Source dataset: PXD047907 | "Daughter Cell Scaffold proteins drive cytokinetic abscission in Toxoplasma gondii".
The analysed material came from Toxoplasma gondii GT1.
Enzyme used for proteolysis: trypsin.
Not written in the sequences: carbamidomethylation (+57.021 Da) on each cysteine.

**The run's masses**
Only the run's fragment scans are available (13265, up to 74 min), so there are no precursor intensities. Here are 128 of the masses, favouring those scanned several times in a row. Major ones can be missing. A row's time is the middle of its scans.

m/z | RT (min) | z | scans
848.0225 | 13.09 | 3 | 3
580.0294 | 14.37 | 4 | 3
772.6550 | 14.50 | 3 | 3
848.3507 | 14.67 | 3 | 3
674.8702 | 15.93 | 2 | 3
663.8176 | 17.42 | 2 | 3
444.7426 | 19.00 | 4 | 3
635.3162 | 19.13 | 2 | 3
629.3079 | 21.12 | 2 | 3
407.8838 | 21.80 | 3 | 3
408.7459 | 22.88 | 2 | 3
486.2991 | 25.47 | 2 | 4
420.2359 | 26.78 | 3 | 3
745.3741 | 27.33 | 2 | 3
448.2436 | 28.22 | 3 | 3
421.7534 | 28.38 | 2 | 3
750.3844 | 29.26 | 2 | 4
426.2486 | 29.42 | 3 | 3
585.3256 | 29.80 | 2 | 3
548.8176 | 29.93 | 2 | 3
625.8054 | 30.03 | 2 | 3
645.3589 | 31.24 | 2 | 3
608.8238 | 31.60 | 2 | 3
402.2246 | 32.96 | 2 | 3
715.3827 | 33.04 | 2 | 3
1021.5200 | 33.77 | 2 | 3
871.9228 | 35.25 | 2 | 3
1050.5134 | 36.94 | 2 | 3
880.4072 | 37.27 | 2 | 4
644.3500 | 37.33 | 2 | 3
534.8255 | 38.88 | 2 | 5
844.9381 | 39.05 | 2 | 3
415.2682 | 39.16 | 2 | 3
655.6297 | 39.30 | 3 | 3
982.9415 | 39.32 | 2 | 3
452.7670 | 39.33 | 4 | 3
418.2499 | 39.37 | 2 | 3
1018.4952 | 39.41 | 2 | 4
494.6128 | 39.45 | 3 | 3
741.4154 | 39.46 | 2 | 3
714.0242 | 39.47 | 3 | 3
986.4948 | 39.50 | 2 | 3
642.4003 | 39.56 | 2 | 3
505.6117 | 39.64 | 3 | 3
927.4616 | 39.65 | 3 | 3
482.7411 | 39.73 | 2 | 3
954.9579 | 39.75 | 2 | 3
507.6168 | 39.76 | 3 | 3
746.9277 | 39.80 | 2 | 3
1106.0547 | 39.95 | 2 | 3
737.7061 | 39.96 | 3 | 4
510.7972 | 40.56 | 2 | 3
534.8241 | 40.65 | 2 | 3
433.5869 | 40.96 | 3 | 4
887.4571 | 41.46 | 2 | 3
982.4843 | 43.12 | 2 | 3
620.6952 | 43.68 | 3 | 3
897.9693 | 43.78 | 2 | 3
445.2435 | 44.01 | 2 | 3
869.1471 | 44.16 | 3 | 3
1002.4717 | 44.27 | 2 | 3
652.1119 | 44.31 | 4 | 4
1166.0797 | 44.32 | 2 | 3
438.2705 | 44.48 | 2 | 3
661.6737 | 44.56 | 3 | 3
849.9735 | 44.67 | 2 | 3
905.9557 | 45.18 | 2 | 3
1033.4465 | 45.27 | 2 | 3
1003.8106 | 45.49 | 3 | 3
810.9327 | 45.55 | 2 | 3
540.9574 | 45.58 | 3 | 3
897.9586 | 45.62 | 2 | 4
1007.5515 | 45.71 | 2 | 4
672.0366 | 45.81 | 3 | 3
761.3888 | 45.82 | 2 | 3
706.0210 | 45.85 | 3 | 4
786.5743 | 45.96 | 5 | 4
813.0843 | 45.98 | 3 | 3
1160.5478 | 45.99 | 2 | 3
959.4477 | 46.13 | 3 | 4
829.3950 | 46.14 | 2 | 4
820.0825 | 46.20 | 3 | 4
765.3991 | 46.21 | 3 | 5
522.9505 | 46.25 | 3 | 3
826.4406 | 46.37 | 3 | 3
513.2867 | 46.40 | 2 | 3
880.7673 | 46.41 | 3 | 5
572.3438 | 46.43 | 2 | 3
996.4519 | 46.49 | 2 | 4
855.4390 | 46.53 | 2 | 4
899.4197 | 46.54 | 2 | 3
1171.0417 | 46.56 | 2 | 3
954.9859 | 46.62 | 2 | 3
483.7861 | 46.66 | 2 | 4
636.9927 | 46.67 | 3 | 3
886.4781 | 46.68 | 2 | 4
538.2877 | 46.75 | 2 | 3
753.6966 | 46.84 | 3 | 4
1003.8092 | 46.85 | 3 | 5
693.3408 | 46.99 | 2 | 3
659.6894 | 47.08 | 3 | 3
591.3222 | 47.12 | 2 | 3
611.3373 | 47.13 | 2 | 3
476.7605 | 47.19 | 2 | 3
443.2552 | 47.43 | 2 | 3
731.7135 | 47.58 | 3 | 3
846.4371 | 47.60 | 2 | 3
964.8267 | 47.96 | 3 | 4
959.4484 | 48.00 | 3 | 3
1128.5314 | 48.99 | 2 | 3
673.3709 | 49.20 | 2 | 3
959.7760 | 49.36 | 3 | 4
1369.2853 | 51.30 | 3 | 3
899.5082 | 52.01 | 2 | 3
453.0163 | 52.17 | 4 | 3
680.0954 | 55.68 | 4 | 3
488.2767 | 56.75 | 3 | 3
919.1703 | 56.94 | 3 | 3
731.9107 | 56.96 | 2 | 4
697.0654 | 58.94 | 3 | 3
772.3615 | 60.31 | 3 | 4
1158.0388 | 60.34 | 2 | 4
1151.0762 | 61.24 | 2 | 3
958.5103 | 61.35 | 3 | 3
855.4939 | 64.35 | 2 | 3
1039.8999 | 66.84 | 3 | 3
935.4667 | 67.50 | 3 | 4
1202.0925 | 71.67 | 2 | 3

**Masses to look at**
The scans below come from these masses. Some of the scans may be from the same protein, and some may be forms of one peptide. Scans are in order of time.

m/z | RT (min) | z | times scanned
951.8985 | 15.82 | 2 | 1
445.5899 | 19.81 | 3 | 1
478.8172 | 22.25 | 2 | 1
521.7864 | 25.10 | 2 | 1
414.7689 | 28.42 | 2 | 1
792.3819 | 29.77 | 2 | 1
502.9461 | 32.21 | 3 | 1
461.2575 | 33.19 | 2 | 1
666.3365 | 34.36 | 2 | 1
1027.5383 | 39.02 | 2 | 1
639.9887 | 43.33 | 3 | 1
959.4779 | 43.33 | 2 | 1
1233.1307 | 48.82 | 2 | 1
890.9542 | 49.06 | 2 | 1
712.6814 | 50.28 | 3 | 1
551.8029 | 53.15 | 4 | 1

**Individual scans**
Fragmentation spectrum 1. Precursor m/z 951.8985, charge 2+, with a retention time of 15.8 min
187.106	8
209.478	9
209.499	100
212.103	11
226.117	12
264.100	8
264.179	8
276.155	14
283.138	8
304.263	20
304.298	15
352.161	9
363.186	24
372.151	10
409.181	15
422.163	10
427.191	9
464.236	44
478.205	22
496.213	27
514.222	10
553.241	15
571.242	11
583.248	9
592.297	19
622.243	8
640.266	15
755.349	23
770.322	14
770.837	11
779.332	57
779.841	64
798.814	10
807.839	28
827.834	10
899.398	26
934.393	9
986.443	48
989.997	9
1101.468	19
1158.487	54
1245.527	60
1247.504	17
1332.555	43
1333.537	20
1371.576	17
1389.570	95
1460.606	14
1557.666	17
Shortlist:
1. GSSGGPAGSSGDSGSYQTSEK | 99%
Explained peaks:
y2	276.155
y3	363.186
y4	464.236
y5	592.297
y6	755.349
y8	899.398
y9	986.443
y10	1101.468
y11	1158.487
y12	1245.527
y13	1332.555
y14	1389.570
y15	1460.606
y16	1557.666
y16 2+	779.332
y17 2+	807.839
b7	514.222
b8	571.242
y14-H2O	1371.576
y16-H2O 2+	770.322
y16-NH3 2+	770.837
y18-NH3 2+	827.834
b7-H2O	496.213
b8-H2O	553.241
b9-H2O	640.266
int. GGP	212.103
int. GPA	226.117
int. GGPA	283.138
y16 2+ isotope	779.841

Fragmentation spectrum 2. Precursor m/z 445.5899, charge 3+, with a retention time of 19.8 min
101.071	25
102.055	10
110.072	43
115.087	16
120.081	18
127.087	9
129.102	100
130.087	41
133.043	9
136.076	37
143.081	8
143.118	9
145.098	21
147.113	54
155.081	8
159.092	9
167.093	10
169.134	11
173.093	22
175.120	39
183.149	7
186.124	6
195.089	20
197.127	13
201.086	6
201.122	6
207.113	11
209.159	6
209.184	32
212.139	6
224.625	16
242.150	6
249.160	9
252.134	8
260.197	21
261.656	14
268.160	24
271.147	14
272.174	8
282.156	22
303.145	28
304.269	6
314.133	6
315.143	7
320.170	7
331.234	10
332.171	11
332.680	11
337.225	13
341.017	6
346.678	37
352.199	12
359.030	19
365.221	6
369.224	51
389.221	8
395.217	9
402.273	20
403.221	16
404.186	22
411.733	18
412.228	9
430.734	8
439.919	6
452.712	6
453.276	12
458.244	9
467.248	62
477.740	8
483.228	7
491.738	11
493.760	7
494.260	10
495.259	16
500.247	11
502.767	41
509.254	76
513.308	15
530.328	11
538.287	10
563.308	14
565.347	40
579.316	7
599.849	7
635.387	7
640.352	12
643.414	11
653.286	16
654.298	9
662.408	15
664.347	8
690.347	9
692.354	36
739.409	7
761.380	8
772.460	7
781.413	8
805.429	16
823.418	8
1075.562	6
Shortlist:
1. HRTPAELQAALK | 99%
Explained peaks:
y1	147.113
y2	260.197
y3	331.234
y4	402.273
y5	530.328
y6	643.414
y7	772.460
b3	395.217
b5	563.308
b5 2+	282.156
b6	692.354
b6 2+	346.678
b7	805.429
b7 2+	403.221
b8 2+	467.248
b9 2+	502.767
b10	1075.562
b10 2+	538.287
y1-H2O	129.102
y1-NH3	130.087
y5-NH3	513.308
b8-H2O 2+	458.244
b9-H2O 2+	493.760
b9-NH3 2+	494.260
prec-NH3 3+	439.919
imm(Q)	101.071
imm(E)	102.055
imm(H)	110.072

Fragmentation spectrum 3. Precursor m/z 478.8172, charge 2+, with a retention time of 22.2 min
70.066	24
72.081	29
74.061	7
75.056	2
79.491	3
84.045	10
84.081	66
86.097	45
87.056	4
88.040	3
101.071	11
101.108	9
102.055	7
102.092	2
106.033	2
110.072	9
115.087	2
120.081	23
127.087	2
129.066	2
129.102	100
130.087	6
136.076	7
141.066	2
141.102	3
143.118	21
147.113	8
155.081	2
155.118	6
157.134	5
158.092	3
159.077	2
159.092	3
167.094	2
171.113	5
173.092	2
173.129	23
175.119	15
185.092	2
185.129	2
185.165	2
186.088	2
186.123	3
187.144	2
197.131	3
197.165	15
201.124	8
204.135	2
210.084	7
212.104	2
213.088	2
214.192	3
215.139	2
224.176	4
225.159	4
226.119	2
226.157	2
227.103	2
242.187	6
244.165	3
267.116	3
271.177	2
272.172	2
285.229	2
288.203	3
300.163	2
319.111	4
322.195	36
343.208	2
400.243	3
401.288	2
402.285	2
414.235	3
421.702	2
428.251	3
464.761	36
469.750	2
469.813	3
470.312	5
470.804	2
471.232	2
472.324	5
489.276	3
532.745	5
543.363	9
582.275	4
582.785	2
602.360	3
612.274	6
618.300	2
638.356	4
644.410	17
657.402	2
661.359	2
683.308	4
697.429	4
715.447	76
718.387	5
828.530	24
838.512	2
Shortlist:
1. KIATAALLR | 99%
Explained peaks:
y1	175.119
y2	288.203
y3	401.288
y4	472.324
y5	543.363
y6	644.410
y7	715.447
y8	828.530
b2	242.187
y1-NH3	158.092
y2-NH3	271.177
b2-H2O	224.176
b2-NH3	225.159
a1	101.108
a2	214.192
a3	285.229
prec-H2O 2+	469.813
imm(T)	74.061
imm(K-NH3)	84.081
imm(L/I)	86.097

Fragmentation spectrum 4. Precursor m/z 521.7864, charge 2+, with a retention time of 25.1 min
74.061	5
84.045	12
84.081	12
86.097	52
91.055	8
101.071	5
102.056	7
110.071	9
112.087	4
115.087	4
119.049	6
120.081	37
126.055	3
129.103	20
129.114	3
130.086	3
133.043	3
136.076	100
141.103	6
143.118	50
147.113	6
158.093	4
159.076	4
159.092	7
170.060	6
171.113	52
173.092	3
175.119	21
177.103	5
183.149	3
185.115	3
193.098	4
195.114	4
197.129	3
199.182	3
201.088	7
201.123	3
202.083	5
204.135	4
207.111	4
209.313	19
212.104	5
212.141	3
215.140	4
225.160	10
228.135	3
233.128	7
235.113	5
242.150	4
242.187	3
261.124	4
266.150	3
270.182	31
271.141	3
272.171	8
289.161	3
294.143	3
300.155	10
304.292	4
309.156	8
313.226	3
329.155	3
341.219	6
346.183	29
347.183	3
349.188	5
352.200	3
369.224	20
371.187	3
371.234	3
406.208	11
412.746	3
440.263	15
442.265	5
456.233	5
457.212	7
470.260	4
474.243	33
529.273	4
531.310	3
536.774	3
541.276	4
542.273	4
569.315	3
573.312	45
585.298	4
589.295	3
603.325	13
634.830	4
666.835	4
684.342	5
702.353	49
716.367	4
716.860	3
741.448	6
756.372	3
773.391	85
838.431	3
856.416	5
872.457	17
Shortlist:
1. GLVAEVQGGGR | 99%
Explained peaks:
y1	175.119
y3	289.161
y4	346.183
y5	474.243
y6	573.312
y7	702.353
y8	773.391
y9	872.457
b2	171.113
b3	270.182
b4	341.219
b5	470.260
y1-NH3	158.093
y4-NH3	329.155
y5-NH3	457.212
y7-H2O	684.342
a2	143.118
a3	242.187
a4	313.226
a5	442.265
int. AE-CO	173.092
int. AE	201.088
int. VQ	228.135
int. VAE	300.155
imm(E-H2O)	84.045
imm(L/I)	86.097
imm(Q)	101.071
imm(E)	102.056
imm(R-NH3)	112.087
imm(R)	129.114

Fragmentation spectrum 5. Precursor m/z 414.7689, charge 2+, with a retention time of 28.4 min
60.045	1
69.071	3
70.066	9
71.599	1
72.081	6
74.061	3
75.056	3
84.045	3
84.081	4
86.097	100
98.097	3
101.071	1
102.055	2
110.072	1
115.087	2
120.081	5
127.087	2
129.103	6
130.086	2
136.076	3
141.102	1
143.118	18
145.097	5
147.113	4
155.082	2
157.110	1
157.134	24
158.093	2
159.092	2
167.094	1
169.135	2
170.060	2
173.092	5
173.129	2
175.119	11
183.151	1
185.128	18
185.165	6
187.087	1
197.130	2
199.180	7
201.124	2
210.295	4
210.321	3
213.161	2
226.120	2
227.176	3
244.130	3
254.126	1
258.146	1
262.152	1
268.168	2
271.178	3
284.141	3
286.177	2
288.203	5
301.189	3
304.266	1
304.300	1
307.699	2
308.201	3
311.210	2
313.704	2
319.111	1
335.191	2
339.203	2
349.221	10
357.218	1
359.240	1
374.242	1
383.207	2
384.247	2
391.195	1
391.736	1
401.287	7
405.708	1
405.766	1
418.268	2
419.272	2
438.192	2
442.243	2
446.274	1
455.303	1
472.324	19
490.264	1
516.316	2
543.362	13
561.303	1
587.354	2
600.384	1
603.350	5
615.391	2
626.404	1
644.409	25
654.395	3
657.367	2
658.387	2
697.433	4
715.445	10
Against scan 3, the neutral mass is about 128.10 Da lighter. Shared peaks include scan 3's y1, y2, y3, y4, y5, y6 and y7.
Shortlist:
1. IATAALLR | 99%
Explained peaks:
y1	175.119
y2	288.203
y3	401.287
y4	472.324
y5	543.362
y6	644.409
y7	715.445
b2	185.128
b3	286.177
y1-H2O	157.110
y1-NH3	158.093
y2-NH3	271.178
y4-NH3	455.303
y6-H2O	626.404
y6-H2O 2+	313.704
y7-H2O	697.433
y7-H2O 2+	349.221
b3-H2O	268.168
b4-H2O	339.203
a2	157.134
prec-H2O 2+	405.766
int. AT-CO	145.097
int. AT-H2O	155.082
int. AT	173.092
int. LL-CO	199.180
int. ATA-H2O	226.120
int. LL	227.176
int. ATA	244.130
imm(T)	74.061
imm(L/I)	86.097

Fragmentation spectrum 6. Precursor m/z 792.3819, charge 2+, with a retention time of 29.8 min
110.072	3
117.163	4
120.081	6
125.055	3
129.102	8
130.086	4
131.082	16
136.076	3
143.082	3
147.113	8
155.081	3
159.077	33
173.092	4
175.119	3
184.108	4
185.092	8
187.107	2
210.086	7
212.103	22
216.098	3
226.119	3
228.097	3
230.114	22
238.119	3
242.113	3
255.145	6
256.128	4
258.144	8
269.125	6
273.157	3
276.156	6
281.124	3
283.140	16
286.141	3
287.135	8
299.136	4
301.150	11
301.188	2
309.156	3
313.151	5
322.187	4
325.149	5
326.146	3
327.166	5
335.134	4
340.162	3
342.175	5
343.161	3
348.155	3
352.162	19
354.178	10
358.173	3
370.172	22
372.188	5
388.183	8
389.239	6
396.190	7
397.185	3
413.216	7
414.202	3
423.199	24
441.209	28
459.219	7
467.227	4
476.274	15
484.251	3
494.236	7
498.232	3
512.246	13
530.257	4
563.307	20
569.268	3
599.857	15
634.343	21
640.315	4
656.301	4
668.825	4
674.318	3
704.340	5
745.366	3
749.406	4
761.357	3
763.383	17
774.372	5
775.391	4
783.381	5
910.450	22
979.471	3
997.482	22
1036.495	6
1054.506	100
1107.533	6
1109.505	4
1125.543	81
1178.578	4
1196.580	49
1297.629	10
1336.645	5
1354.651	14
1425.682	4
Shortlist:
1. SAAGTAAGSFEASSLEK | 99%
Explained peaks:
y1	147.113
y2	276.156
y3	389.239
y4	476.274
y5	563.307
y6	634.343
y7	763.383
y8	910.450
y9	997.482
y10	1054.506
y11	1125.543
y12	1196.580
y13	1297.629
y14	1354.651
y15	1425.682
b2	159.077
b3	230.114
b4	287.135
b5	388.183
b6	459.219
b7	530.257
b9	674.318
y1-H2O	129.102
y1-NH3	130.086
y2-H2O	258.144
y7-H2O	745.366
y9-H2O	979.471
y10-H2O	1036.495
y11-H2O	1107.533
y12-H2O	1178.578
y13-H2O 2+	640.315
y14-H2O	1336.645
y14-H2O 2+	668.825
y15-H2O 2+	704.340
b3-H2O	212.103
b4-H2O	269.125
b5-H2O	370.172
b6-H2O	441.209
b7-H2O	512.246
b8-H2O	569.268
b9-H2O	656.301
a2	131.082
prec-H2O 2+	783.381
int. AA	143.082
int. TA-H2O	155.081
int. TA	173.092
int. AGS	216.098
int. AAGT	301.150
int. FEA	348.155
imm(F)	120.081

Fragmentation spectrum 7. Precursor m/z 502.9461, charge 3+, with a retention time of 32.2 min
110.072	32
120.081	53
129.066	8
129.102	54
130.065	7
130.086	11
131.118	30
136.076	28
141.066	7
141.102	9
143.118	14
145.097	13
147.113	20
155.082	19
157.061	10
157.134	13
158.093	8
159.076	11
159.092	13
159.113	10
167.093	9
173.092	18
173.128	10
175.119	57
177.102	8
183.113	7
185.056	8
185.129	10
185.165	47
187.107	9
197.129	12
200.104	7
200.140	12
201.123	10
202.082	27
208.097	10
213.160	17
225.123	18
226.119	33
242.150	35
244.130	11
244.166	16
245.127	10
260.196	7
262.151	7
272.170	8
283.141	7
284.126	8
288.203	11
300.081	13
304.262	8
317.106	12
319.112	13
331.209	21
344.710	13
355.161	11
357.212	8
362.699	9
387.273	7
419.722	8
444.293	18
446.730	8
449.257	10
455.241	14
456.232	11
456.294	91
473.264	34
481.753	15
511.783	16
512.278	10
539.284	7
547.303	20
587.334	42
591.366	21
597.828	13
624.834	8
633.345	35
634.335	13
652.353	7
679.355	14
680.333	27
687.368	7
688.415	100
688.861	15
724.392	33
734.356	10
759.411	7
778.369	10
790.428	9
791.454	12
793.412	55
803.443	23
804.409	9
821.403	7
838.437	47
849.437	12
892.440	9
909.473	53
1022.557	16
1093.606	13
Shortlist:
1. IQATALANHMPALR | 99%
Explained peaks:
y1	175.119
y2	288.203
y4	456.294
y5	587.334
y6	724.392
y6 2+	362.699
y7	838.437
y7 2+	419.722
y8	909.473
y8 2+	455.241
y9	1022.557
y9 2+	511.783
y10	1093.606
y10 2+	547.303
y11 2+	597.828
y12 2+	633.345
b2	242.150
y1-NH3	158.093
y7-NH3	821.403
y8-NH3	892.440
y8-NH3 2+	446.730
y12-NH3 2+	624.834
y13-NH3 2+	688.861
b2-NH3	225.123
int. ATA-H2O	226.119
int. ATA	244.130
int. ATAL	357.212
imm(H)	110.072

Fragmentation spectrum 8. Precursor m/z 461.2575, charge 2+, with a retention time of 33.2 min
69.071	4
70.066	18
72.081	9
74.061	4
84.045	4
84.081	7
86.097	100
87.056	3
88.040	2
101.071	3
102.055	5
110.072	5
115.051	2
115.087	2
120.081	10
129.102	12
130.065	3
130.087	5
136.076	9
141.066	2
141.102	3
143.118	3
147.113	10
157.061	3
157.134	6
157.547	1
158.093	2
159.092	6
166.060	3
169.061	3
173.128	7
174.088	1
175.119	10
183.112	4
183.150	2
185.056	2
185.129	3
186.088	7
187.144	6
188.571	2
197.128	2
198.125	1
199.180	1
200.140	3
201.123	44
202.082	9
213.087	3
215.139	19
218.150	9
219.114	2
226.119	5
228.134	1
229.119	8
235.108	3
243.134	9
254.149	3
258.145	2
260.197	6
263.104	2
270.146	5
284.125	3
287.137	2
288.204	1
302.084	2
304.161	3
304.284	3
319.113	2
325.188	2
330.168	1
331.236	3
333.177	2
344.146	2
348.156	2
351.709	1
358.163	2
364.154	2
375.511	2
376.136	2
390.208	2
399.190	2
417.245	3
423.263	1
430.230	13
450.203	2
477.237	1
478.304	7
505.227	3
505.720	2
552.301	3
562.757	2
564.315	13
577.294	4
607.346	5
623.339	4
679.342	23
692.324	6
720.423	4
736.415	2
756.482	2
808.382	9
Shortlist:
1. SNLEFALK | 99%
Explained peaks:
y1	147.113
y2	260.197
y3	331.236
y4	478.304
y5	607.346
y6	720.423
b2	202.082
y1-H2O	129.102
y1-NH3	130.087
y6-H2O 2+	351.709
b2-NH3	185.056
a2	174.088
int. EFA	348.156
imm(E-H2O)	84.045
imm(K-NH3)	84.081
imm(L/I)	86.097
imm(N)	87.056
imm(E)	102.055
imm(F)	120.081
Apparently also in the isolation window: IEDFLER (2+), giving y1 175.119, b2 243.134, y2 304.161, b3 358.163, y3 417.245, b4 505.227, y4 564.315, y5 679.342, y6 808.382

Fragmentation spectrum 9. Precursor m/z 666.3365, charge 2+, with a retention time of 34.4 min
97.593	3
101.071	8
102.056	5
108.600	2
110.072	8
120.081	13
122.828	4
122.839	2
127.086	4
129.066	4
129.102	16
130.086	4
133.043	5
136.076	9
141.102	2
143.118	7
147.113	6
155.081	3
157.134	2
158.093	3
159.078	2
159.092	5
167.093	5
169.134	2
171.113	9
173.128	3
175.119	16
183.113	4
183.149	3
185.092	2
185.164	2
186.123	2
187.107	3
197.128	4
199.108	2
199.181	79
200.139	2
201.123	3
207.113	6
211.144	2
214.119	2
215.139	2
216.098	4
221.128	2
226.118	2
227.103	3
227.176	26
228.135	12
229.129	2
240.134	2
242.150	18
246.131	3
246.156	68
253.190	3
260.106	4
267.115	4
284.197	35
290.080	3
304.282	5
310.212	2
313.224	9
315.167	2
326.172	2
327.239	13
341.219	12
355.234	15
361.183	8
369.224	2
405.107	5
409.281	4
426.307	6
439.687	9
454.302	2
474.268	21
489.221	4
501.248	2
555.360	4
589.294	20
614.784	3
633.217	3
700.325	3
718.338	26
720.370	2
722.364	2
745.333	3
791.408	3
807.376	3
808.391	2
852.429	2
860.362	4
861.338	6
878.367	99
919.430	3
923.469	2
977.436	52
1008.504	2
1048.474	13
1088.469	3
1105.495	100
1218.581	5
Shortlist:
1. LLGAVCEDIDAR | 99%
Explained peaks:
y1	175.119
y2	246.156
y3	361.183
y4	474.268
y5	589.294
y6	718.338
y7	878.367
y7 2+	439.687
y8	977.436
y8 2+	489.221
y9	1048.474
y10	1105.495
y11	1218.581
b2	227.176
b3	284.197
b4	355.234
b5	454.302
y1-NH3	158.093
y2-NH3	229.129
y6-H2O	700.325
y7-H2O	860.362
y7-NH3	861.338
y10-NH3	1088.469
a2	199.181
a4	327.239
a5	426.307
int. GA-CO	101.071
int. GA	129.066
int. LG-CO	143.118
int. LG	171.113
int. GAV	228.135
int. LGA	242.150
int. VC	260.106
int. CE	290.080
int. LGAV	341.219
int. CED	405.107
imm(E)	102.056
imm(C(cam))	133.043

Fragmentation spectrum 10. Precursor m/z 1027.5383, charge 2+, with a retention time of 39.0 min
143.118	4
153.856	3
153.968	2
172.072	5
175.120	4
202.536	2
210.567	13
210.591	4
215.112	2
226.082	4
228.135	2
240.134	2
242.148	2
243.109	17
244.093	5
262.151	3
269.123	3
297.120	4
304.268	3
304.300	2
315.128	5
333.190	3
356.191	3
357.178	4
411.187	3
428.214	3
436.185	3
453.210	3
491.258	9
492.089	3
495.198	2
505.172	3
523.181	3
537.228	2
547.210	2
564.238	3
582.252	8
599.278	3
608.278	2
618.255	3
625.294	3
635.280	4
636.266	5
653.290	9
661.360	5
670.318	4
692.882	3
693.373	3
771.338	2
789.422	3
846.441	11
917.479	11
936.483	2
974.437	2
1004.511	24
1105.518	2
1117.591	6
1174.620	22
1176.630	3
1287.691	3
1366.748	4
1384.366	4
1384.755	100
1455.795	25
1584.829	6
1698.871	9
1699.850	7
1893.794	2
Shortlist:
1. NGALNEAPLGLSAGGAGISAASR | 99%
Explained peaks:
y1	175.120
y2	262.151
y3	333.190
y5	491.258
y7	661.360
y9	789.422
y10	846.441
y11	917.479
y12	1004.511
y13	1117.591
y14	1174.620
y15	1287.691
y16	1384.755
y16 2+	692.882
y17	1455.795
y18	1584.829
y19	1698.871
b2	172.072
b3	243.109
b4	356.191
b6	599.278
b7	670.318
y16-H2O	1366.748
b3-NH3	226.082
b5-NH3	453.210
b6-NH3	582.252
b7-NH3	653.290
a3	215.112
int. LN	228.135
int. GAL	242.148
int. NE	244.093
int. NEA-H2O	297.120
int. NEA	315.128
int. LNE	357.178
int. ALNE	428.214

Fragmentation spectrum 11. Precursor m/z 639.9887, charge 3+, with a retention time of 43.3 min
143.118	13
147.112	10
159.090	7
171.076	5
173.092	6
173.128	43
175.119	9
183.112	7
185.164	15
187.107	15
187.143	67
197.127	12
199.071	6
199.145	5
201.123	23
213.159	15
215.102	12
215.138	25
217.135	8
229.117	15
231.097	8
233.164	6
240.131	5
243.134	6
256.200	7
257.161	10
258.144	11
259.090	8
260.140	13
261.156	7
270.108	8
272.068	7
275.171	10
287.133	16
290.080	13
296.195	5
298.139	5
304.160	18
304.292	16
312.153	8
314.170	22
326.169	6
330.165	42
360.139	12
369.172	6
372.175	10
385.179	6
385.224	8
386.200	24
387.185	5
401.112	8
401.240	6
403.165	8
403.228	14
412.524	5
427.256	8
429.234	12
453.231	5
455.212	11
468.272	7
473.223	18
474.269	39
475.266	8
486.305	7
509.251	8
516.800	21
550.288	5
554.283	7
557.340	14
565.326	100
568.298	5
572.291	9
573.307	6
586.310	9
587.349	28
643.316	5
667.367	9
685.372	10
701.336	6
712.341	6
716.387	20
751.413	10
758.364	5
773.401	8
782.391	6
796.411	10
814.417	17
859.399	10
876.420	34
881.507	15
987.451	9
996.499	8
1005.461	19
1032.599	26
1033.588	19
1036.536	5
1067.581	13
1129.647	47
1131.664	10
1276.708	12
Shortlist:
1. LTEELVEVECELAQQK | 99%
Explained peaks:
y1	147.112
y2	275.171
y3	403.228
y4	474.269
y5	587.349
y6	716.387
y7	876.420
y8	1005.461
b2	215.138
b4	473.223
b5	586.310
b6	685.372
b7	814.417
y2-H2O	257.161
y2-NH3	258.144
y3-NH3	386.200
y7-NH3	859.399
y8-H2O	987.451
b2-H2O	197.127
b3-H2O	326.169
b4-H2O	455.212
b5-H2O	568.298
b6-H2O	667.367
b7-H2O	796.411
a2	187.143
int. ELA	314.170
int. TEE	360.139
int. EEL	372.175
int. CEL	403.165

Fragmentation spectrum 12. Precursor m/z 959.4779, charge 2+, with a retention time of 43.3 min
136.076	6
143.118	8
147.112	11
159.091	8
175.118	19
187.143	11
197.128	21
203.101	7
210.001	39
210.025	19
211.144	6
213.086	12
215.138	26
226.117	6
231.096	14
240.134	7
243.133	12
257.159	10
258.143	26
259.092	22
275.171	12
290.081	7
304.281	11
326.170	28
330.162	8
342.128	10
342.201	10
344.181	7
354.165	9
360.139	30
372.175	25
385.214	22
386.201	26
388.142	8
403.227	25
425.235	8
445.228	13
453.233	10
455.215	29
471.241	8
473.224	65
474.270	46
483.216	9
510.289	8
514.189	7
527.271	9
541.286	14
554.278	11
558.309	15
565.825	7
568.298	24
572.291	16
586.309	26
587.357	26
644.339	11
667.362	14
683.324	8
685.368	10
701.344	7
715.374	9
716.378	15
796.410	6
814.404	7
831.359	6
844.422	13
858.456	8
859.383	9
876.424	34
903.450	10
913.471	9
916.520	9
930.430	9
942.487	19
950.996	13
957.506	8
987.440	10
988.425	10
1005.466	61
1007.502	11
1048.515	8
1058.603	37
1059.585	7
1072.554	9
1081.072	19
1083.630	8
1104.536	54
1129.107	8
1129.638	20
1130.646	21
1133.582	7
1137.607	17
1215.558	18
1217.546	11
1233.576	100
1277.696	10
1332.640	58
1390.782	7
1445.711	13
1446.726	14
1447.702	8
Same neutral mass as scan 11, at another charge and at about the same time. Recurring here: that scan's b7, y1, y2, y3, y4, y5, y7 and y8.
Shortlist:
1. LTEELVEVECELAQQK | 99%
Explained peaks:
y1	147.112
y2	275.171
y3	403.227
y4	474.270
y5	587.357
y7	876.424
y8	1005.466
y9	1104.536
y10	1233.576
y11	1332.640
y12	1445.711
b2	215.138
b3	344.181
b4	473.224
b5	586.309
b6	685.368
b7	814.404
b8	913.471
y2-H2O	257.159
y2-NH3	258.143
y3-NH3	386.201
y7-NH3	859.383
y8-H2O	987.440
y8-NH3	988.425
y10-H2O	1215.558
b2-H2O	197.128
b3-H2O	326.170
b4-H2O	455.215
b5-H2O	568.298
b6-H2O	667.362
b7-H2O	796.410
a2	187.143
a4	445.228
a5	558.309
int. TE-CO	203.101
int. TE-H2O	213.086
int. TE	231.096
int. EL	243.133
int. EE	259.092
int. EC	290.081
int. TEE-H2O	342.128
int. ELV	342.201
int. EEL-H2O	354.165
int. TEE	360.139
int. EEL	372.175
int. EELV	471.241
y12 isotope	1446.726

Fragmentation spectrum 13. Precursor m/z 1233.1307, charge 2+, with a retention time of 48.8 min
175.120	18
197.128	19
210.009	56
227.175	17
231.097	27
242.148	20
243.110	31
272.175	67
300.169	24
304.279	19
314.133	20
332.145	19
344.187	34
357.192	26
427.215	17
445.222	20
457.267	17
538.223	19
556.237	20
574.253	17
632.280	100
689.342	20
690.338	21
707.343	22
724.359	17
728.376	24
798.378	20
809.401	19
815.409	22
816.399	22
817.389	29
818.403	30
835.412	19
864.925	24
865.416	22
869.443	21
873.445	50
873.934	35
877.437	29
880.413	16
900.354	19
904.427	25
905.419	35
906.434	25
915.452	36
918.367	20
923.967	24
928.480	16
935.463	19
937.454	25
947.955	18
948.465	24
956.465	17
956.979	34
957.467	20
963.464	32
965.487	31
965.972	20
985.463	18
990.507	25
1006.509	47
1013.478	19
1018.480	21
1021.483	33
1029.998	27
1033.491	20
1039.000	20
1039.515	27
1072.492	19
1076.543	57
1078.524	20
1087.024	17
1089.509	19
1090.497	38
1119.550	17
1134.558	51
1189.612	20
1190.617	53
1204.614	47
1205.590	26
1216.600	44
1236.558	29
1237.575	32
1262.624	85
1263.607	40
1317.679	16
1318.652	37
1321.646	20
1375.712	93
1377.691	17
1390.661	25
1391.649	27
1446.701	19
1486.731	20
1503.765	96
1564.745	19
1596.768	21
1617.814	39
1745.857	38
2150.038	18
Shortlist:
1. WIGAAEQLHQQLQNQTTELLGS | 99%
Explained peaks:
y14	1596.768
b2	300.169
b3	357.192
b8	869.443
b9	1006.509
b10	1134.558
b11	1262.624
b12	1375.712
b13	1503.765
b14	1617.814
b14 2+	809.401
b15	1745.857
b15 2+	873.445
b16 2+	923.967
b18 2+	1039.000
b13-NH3	1486.731
b15-NH3 2+	864.925
b16-NH3 2+	915.452
b17-H2O 2+	965.487
b17-NH3 2+	965.972
b18-H2O 2+	1029.998
b19-NH3 2+	1087.024
a2	272.175
int. IGA	242.148
int. TTE-H2O	314.133
int. TTE	332.145
int. TELL	457.267

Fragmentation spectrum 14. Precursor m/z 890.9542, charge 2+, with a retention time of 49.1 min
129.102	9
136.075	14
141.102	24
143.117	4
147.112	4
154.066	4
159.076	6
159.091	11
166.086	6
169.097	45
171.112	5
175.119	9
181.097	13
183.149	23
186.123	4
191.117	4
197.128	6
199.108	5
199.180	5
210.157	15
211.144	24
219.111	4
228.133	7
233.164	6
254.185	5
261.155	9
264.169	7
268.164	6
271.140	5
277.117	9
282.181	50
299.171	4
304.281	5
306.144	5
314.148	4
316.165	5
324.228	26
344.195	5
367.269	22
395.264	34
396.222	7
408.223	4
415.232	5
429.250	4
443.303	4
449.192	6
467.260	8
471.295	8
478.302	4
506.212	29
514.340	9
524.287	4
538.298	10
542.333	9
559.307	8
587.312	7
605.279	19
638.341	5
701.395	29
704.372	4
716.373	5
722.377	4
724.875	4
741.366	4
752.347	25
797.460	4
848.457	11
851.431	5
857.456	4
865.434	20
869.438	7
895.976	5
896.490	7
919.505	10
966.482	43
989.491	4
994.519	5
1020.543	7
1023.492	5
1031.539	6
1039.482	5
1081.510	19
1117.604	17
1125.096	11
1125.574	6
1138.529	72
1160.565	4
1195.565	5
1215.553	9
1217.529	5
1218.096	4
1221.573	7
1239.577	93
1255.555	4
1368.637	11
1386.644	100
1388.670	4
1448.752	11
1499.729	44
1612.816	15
Shortlist:
1. APILFTGDTLFVGGCGR | 99%
Explained peaks:
y1	175.119
y4	449.192
y5	506.212
y6	605.279
y7	752.347
y8	865.434
y9	966.482
y10	1081.510
y11	1138.529
y12	1239.577
y13	1386.644
y14	1499.729
y15	1612.816
b2	169.097
b3	282.181
b4	395.264
b5	542.333
y12-H2O	1221.573
y13-H2O	1368.637
y14-H2O 2+	741.366
b3-H2O	264.169
a2	141.102
a3	254.185
a4	367.269
a5	514.340
int. TG	159.076
int. PI-CO	183.149
int. PI	211.144
int. FTG	306.144
int. PIL	324.228
int. PILF	471.295

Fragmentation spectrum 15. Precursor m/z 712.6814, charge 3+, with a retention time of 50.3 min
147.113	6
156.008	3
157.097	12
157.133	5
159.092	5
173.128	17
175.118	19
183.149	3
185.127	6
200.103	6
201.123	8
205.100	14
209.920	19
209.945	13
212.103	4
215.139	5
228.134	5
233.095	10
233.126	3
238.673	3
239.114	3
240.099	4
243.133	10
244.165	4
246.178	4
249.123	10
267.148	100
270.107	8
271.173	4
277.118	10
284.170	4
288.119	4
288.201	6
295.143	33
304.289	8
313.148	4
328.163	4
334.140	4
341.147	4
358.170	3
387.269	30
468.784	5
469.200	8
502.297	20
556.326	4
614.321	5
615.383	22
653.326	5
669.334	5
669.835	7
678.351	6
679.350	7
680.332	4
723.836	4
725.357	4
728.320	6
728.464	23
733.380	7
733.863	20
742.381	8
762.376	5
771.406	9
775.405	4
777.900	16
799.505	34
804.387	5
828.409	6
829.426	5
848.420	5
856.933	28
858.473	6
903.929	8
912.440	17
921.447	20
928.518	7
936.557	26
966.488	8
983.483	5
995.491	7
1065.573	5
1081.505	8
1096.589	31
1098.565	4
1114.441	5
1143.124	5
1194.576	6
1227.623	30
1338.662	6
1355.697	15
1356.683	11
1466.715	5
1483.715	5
Shortlist:
1. FFEGTAQQMCHALLDVIR | 99%
Explained peaks:
y1	175.118
y2	288.201
y3	387.269
y4	502.297
y5	615.383
y6	728.464
y7	799.505
y8	936.557
y8 2+	468.784
y9	1096.589
y10	1227.623
y10 2+	614.321
y11	1355.697
y11 2+	678.351
y12 2+	742.381
y13 2+	777.900
y14 2+	828.409
y15 2+	856.933
y16 2+	921.447
b2	295.143
y2-NH3	271.173
y11-NH3	1338.662
y11-H2O 2+	669.334
y11-NH3 2+	669.835
y12-NH3	1466.715
y12-H2O 2+	733.380
y12-NH3 2+	733.863
y15-NH3 2+	848.420
y16-H2O 2+	912.440
a2	267.148
int. AL-CO	157.133
int. AL	185.127
int. AQ	200.103
int. FE-CO	249.123
int. EGT-H2O	270.107
int. FE	277.118
int. EGT	288.119
int. AQQ	328.163
int. FEG	334.140
int. GTAQ	358.170

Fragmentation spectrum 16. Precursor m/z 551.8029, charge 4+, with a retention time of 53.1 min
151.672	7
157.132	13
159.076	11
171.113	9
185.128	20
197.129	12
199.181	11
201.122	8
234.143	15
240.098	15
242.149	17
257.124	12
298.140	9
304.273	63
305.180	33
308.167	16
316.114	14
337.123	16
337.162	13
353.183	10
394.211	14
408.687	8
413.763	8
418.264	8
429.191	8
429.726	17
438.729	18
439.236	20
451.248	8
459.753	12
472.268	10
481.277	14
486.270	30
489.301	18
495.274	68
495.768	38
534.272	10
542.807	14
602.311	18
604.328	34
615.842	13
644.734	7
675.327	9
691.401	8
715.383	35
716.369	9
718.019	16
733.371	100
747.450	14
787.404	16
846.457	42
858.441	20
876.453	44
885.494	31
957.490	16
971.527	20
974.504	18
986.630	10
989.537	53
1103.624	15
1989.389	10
Shortlist:
1. EKHPEALALLQQIEDALASK | 99%
Explained peaks:
y2	234.143
y3	305.180
y4	418.264
y5	489.301
y6	604.328
y7	733.371
y8	846.457
y9	974.504
b8	876.453
b8 2+	438.729
b9	989.537
b9 2+	495.274
b11 2+	615.842
b15 2+	858.441
y4-NH3 2+	201.122
y5-NH3	472.268
y9-NH3	957.490
b7-H2O	787.404
b7-H2O 2+	394.211
b8-H2O 2+	429.726
b9-H2O	971.527
b9-H2O 2+	486.270
b10-H2O 2+	542.807
int. AL-CO	157.132
int. AS	159.076
int. AL	185.128
int. LQ	242.149
int. QQ	257.124
int. PEA	298.140
int. EDA	316.114

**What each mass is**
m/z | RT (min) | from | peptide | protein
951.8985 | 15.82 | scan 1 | GSSGGPAGSSGDSGSYQTSEK | Phosphohistidine phosphatase (S7VTU3)
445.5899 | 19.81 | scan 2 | HRTPAELQAALK | Phosphohistidine phosphatase (S7VTU3)
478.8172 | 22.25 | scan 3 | KIATAALLR | PCI domain-containing protein (A0A125YVW7)
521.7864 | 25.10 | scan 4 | GLVAEVQGGGR | Phosphohistidine phosphatase (S7VTU3)
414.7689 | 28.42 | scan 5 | IATAALLR | PCI domain-containing protein (A0A125YVW7)
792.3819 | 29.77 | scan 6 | SAAGTAAGSFEASSLEK | PCI domain-containing protein (A0A125YVW7)
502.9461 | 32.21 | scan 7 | IQATALANHMPALR | PCI domain-containing protein (A0A125YVW7)
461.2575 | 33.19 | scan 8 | SNLEFALK | hydroxyacylglutathione hydrolase (S7UVM0)
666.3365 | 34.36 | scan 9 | LLGAVCEDIDAR | PCI domain-containing protein (A0A125YVW7)
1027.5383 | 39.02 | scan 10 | NGALNEAPLGLSAGGAGISAASR | PCI domain-containing protein (A0A125YVW7)
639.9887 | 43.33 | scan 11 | LTEELVEVECELAQQK | Phosphohistidine phosphatase (S7VTU3)
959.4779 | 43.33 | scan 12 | LTEELVEVECELAQQK | Phosphohistidine phosphatase (S7VTU3)
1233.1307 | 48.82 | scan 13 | WIGAAEQLHQQLQNQTTELLGS | PCI domain-containing protein (A0A125YVW7)
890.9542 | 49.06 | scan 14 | APILFTGDTLFVGGCGR | hydroxyacylglutathione hydrolase (S7UVM0)
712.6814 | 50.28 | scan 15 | FFEGTAQQMCHALLDVIR | hydroxyacylglutathione hydrolase (S7UVM0)
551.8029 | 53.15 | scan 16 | EKHPEALALLQQIEDALASK | PCI domain-containing protein (A0A125YVW7)

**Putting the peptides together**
- Scans 1, 2, 4, 11 and 12: 4 peptides of Phosphohistidine phosphatase (TGGT1_222952, S7VTU3). These scans cover residues 164-175, 199-235 and 328-338 of its 386 residues.
- Scans 3, 5, 6, 7, 9, 10, 13 and 16: 8 peptides of PCI domain-containing protein (TGGT1_207770, A0A125YVW7). These scans cover residues 56-75, 140-151, 354-367, 369-377, 383-422 and 490-511 of its 511 residues.
- Scans 8, 14 and 15: 3 peptides of hydroxyacylglutathione hydrolase (TGGT1_281630, S7UVM0). These scans cover residues 321-355 and 372-379 of its 450 residues.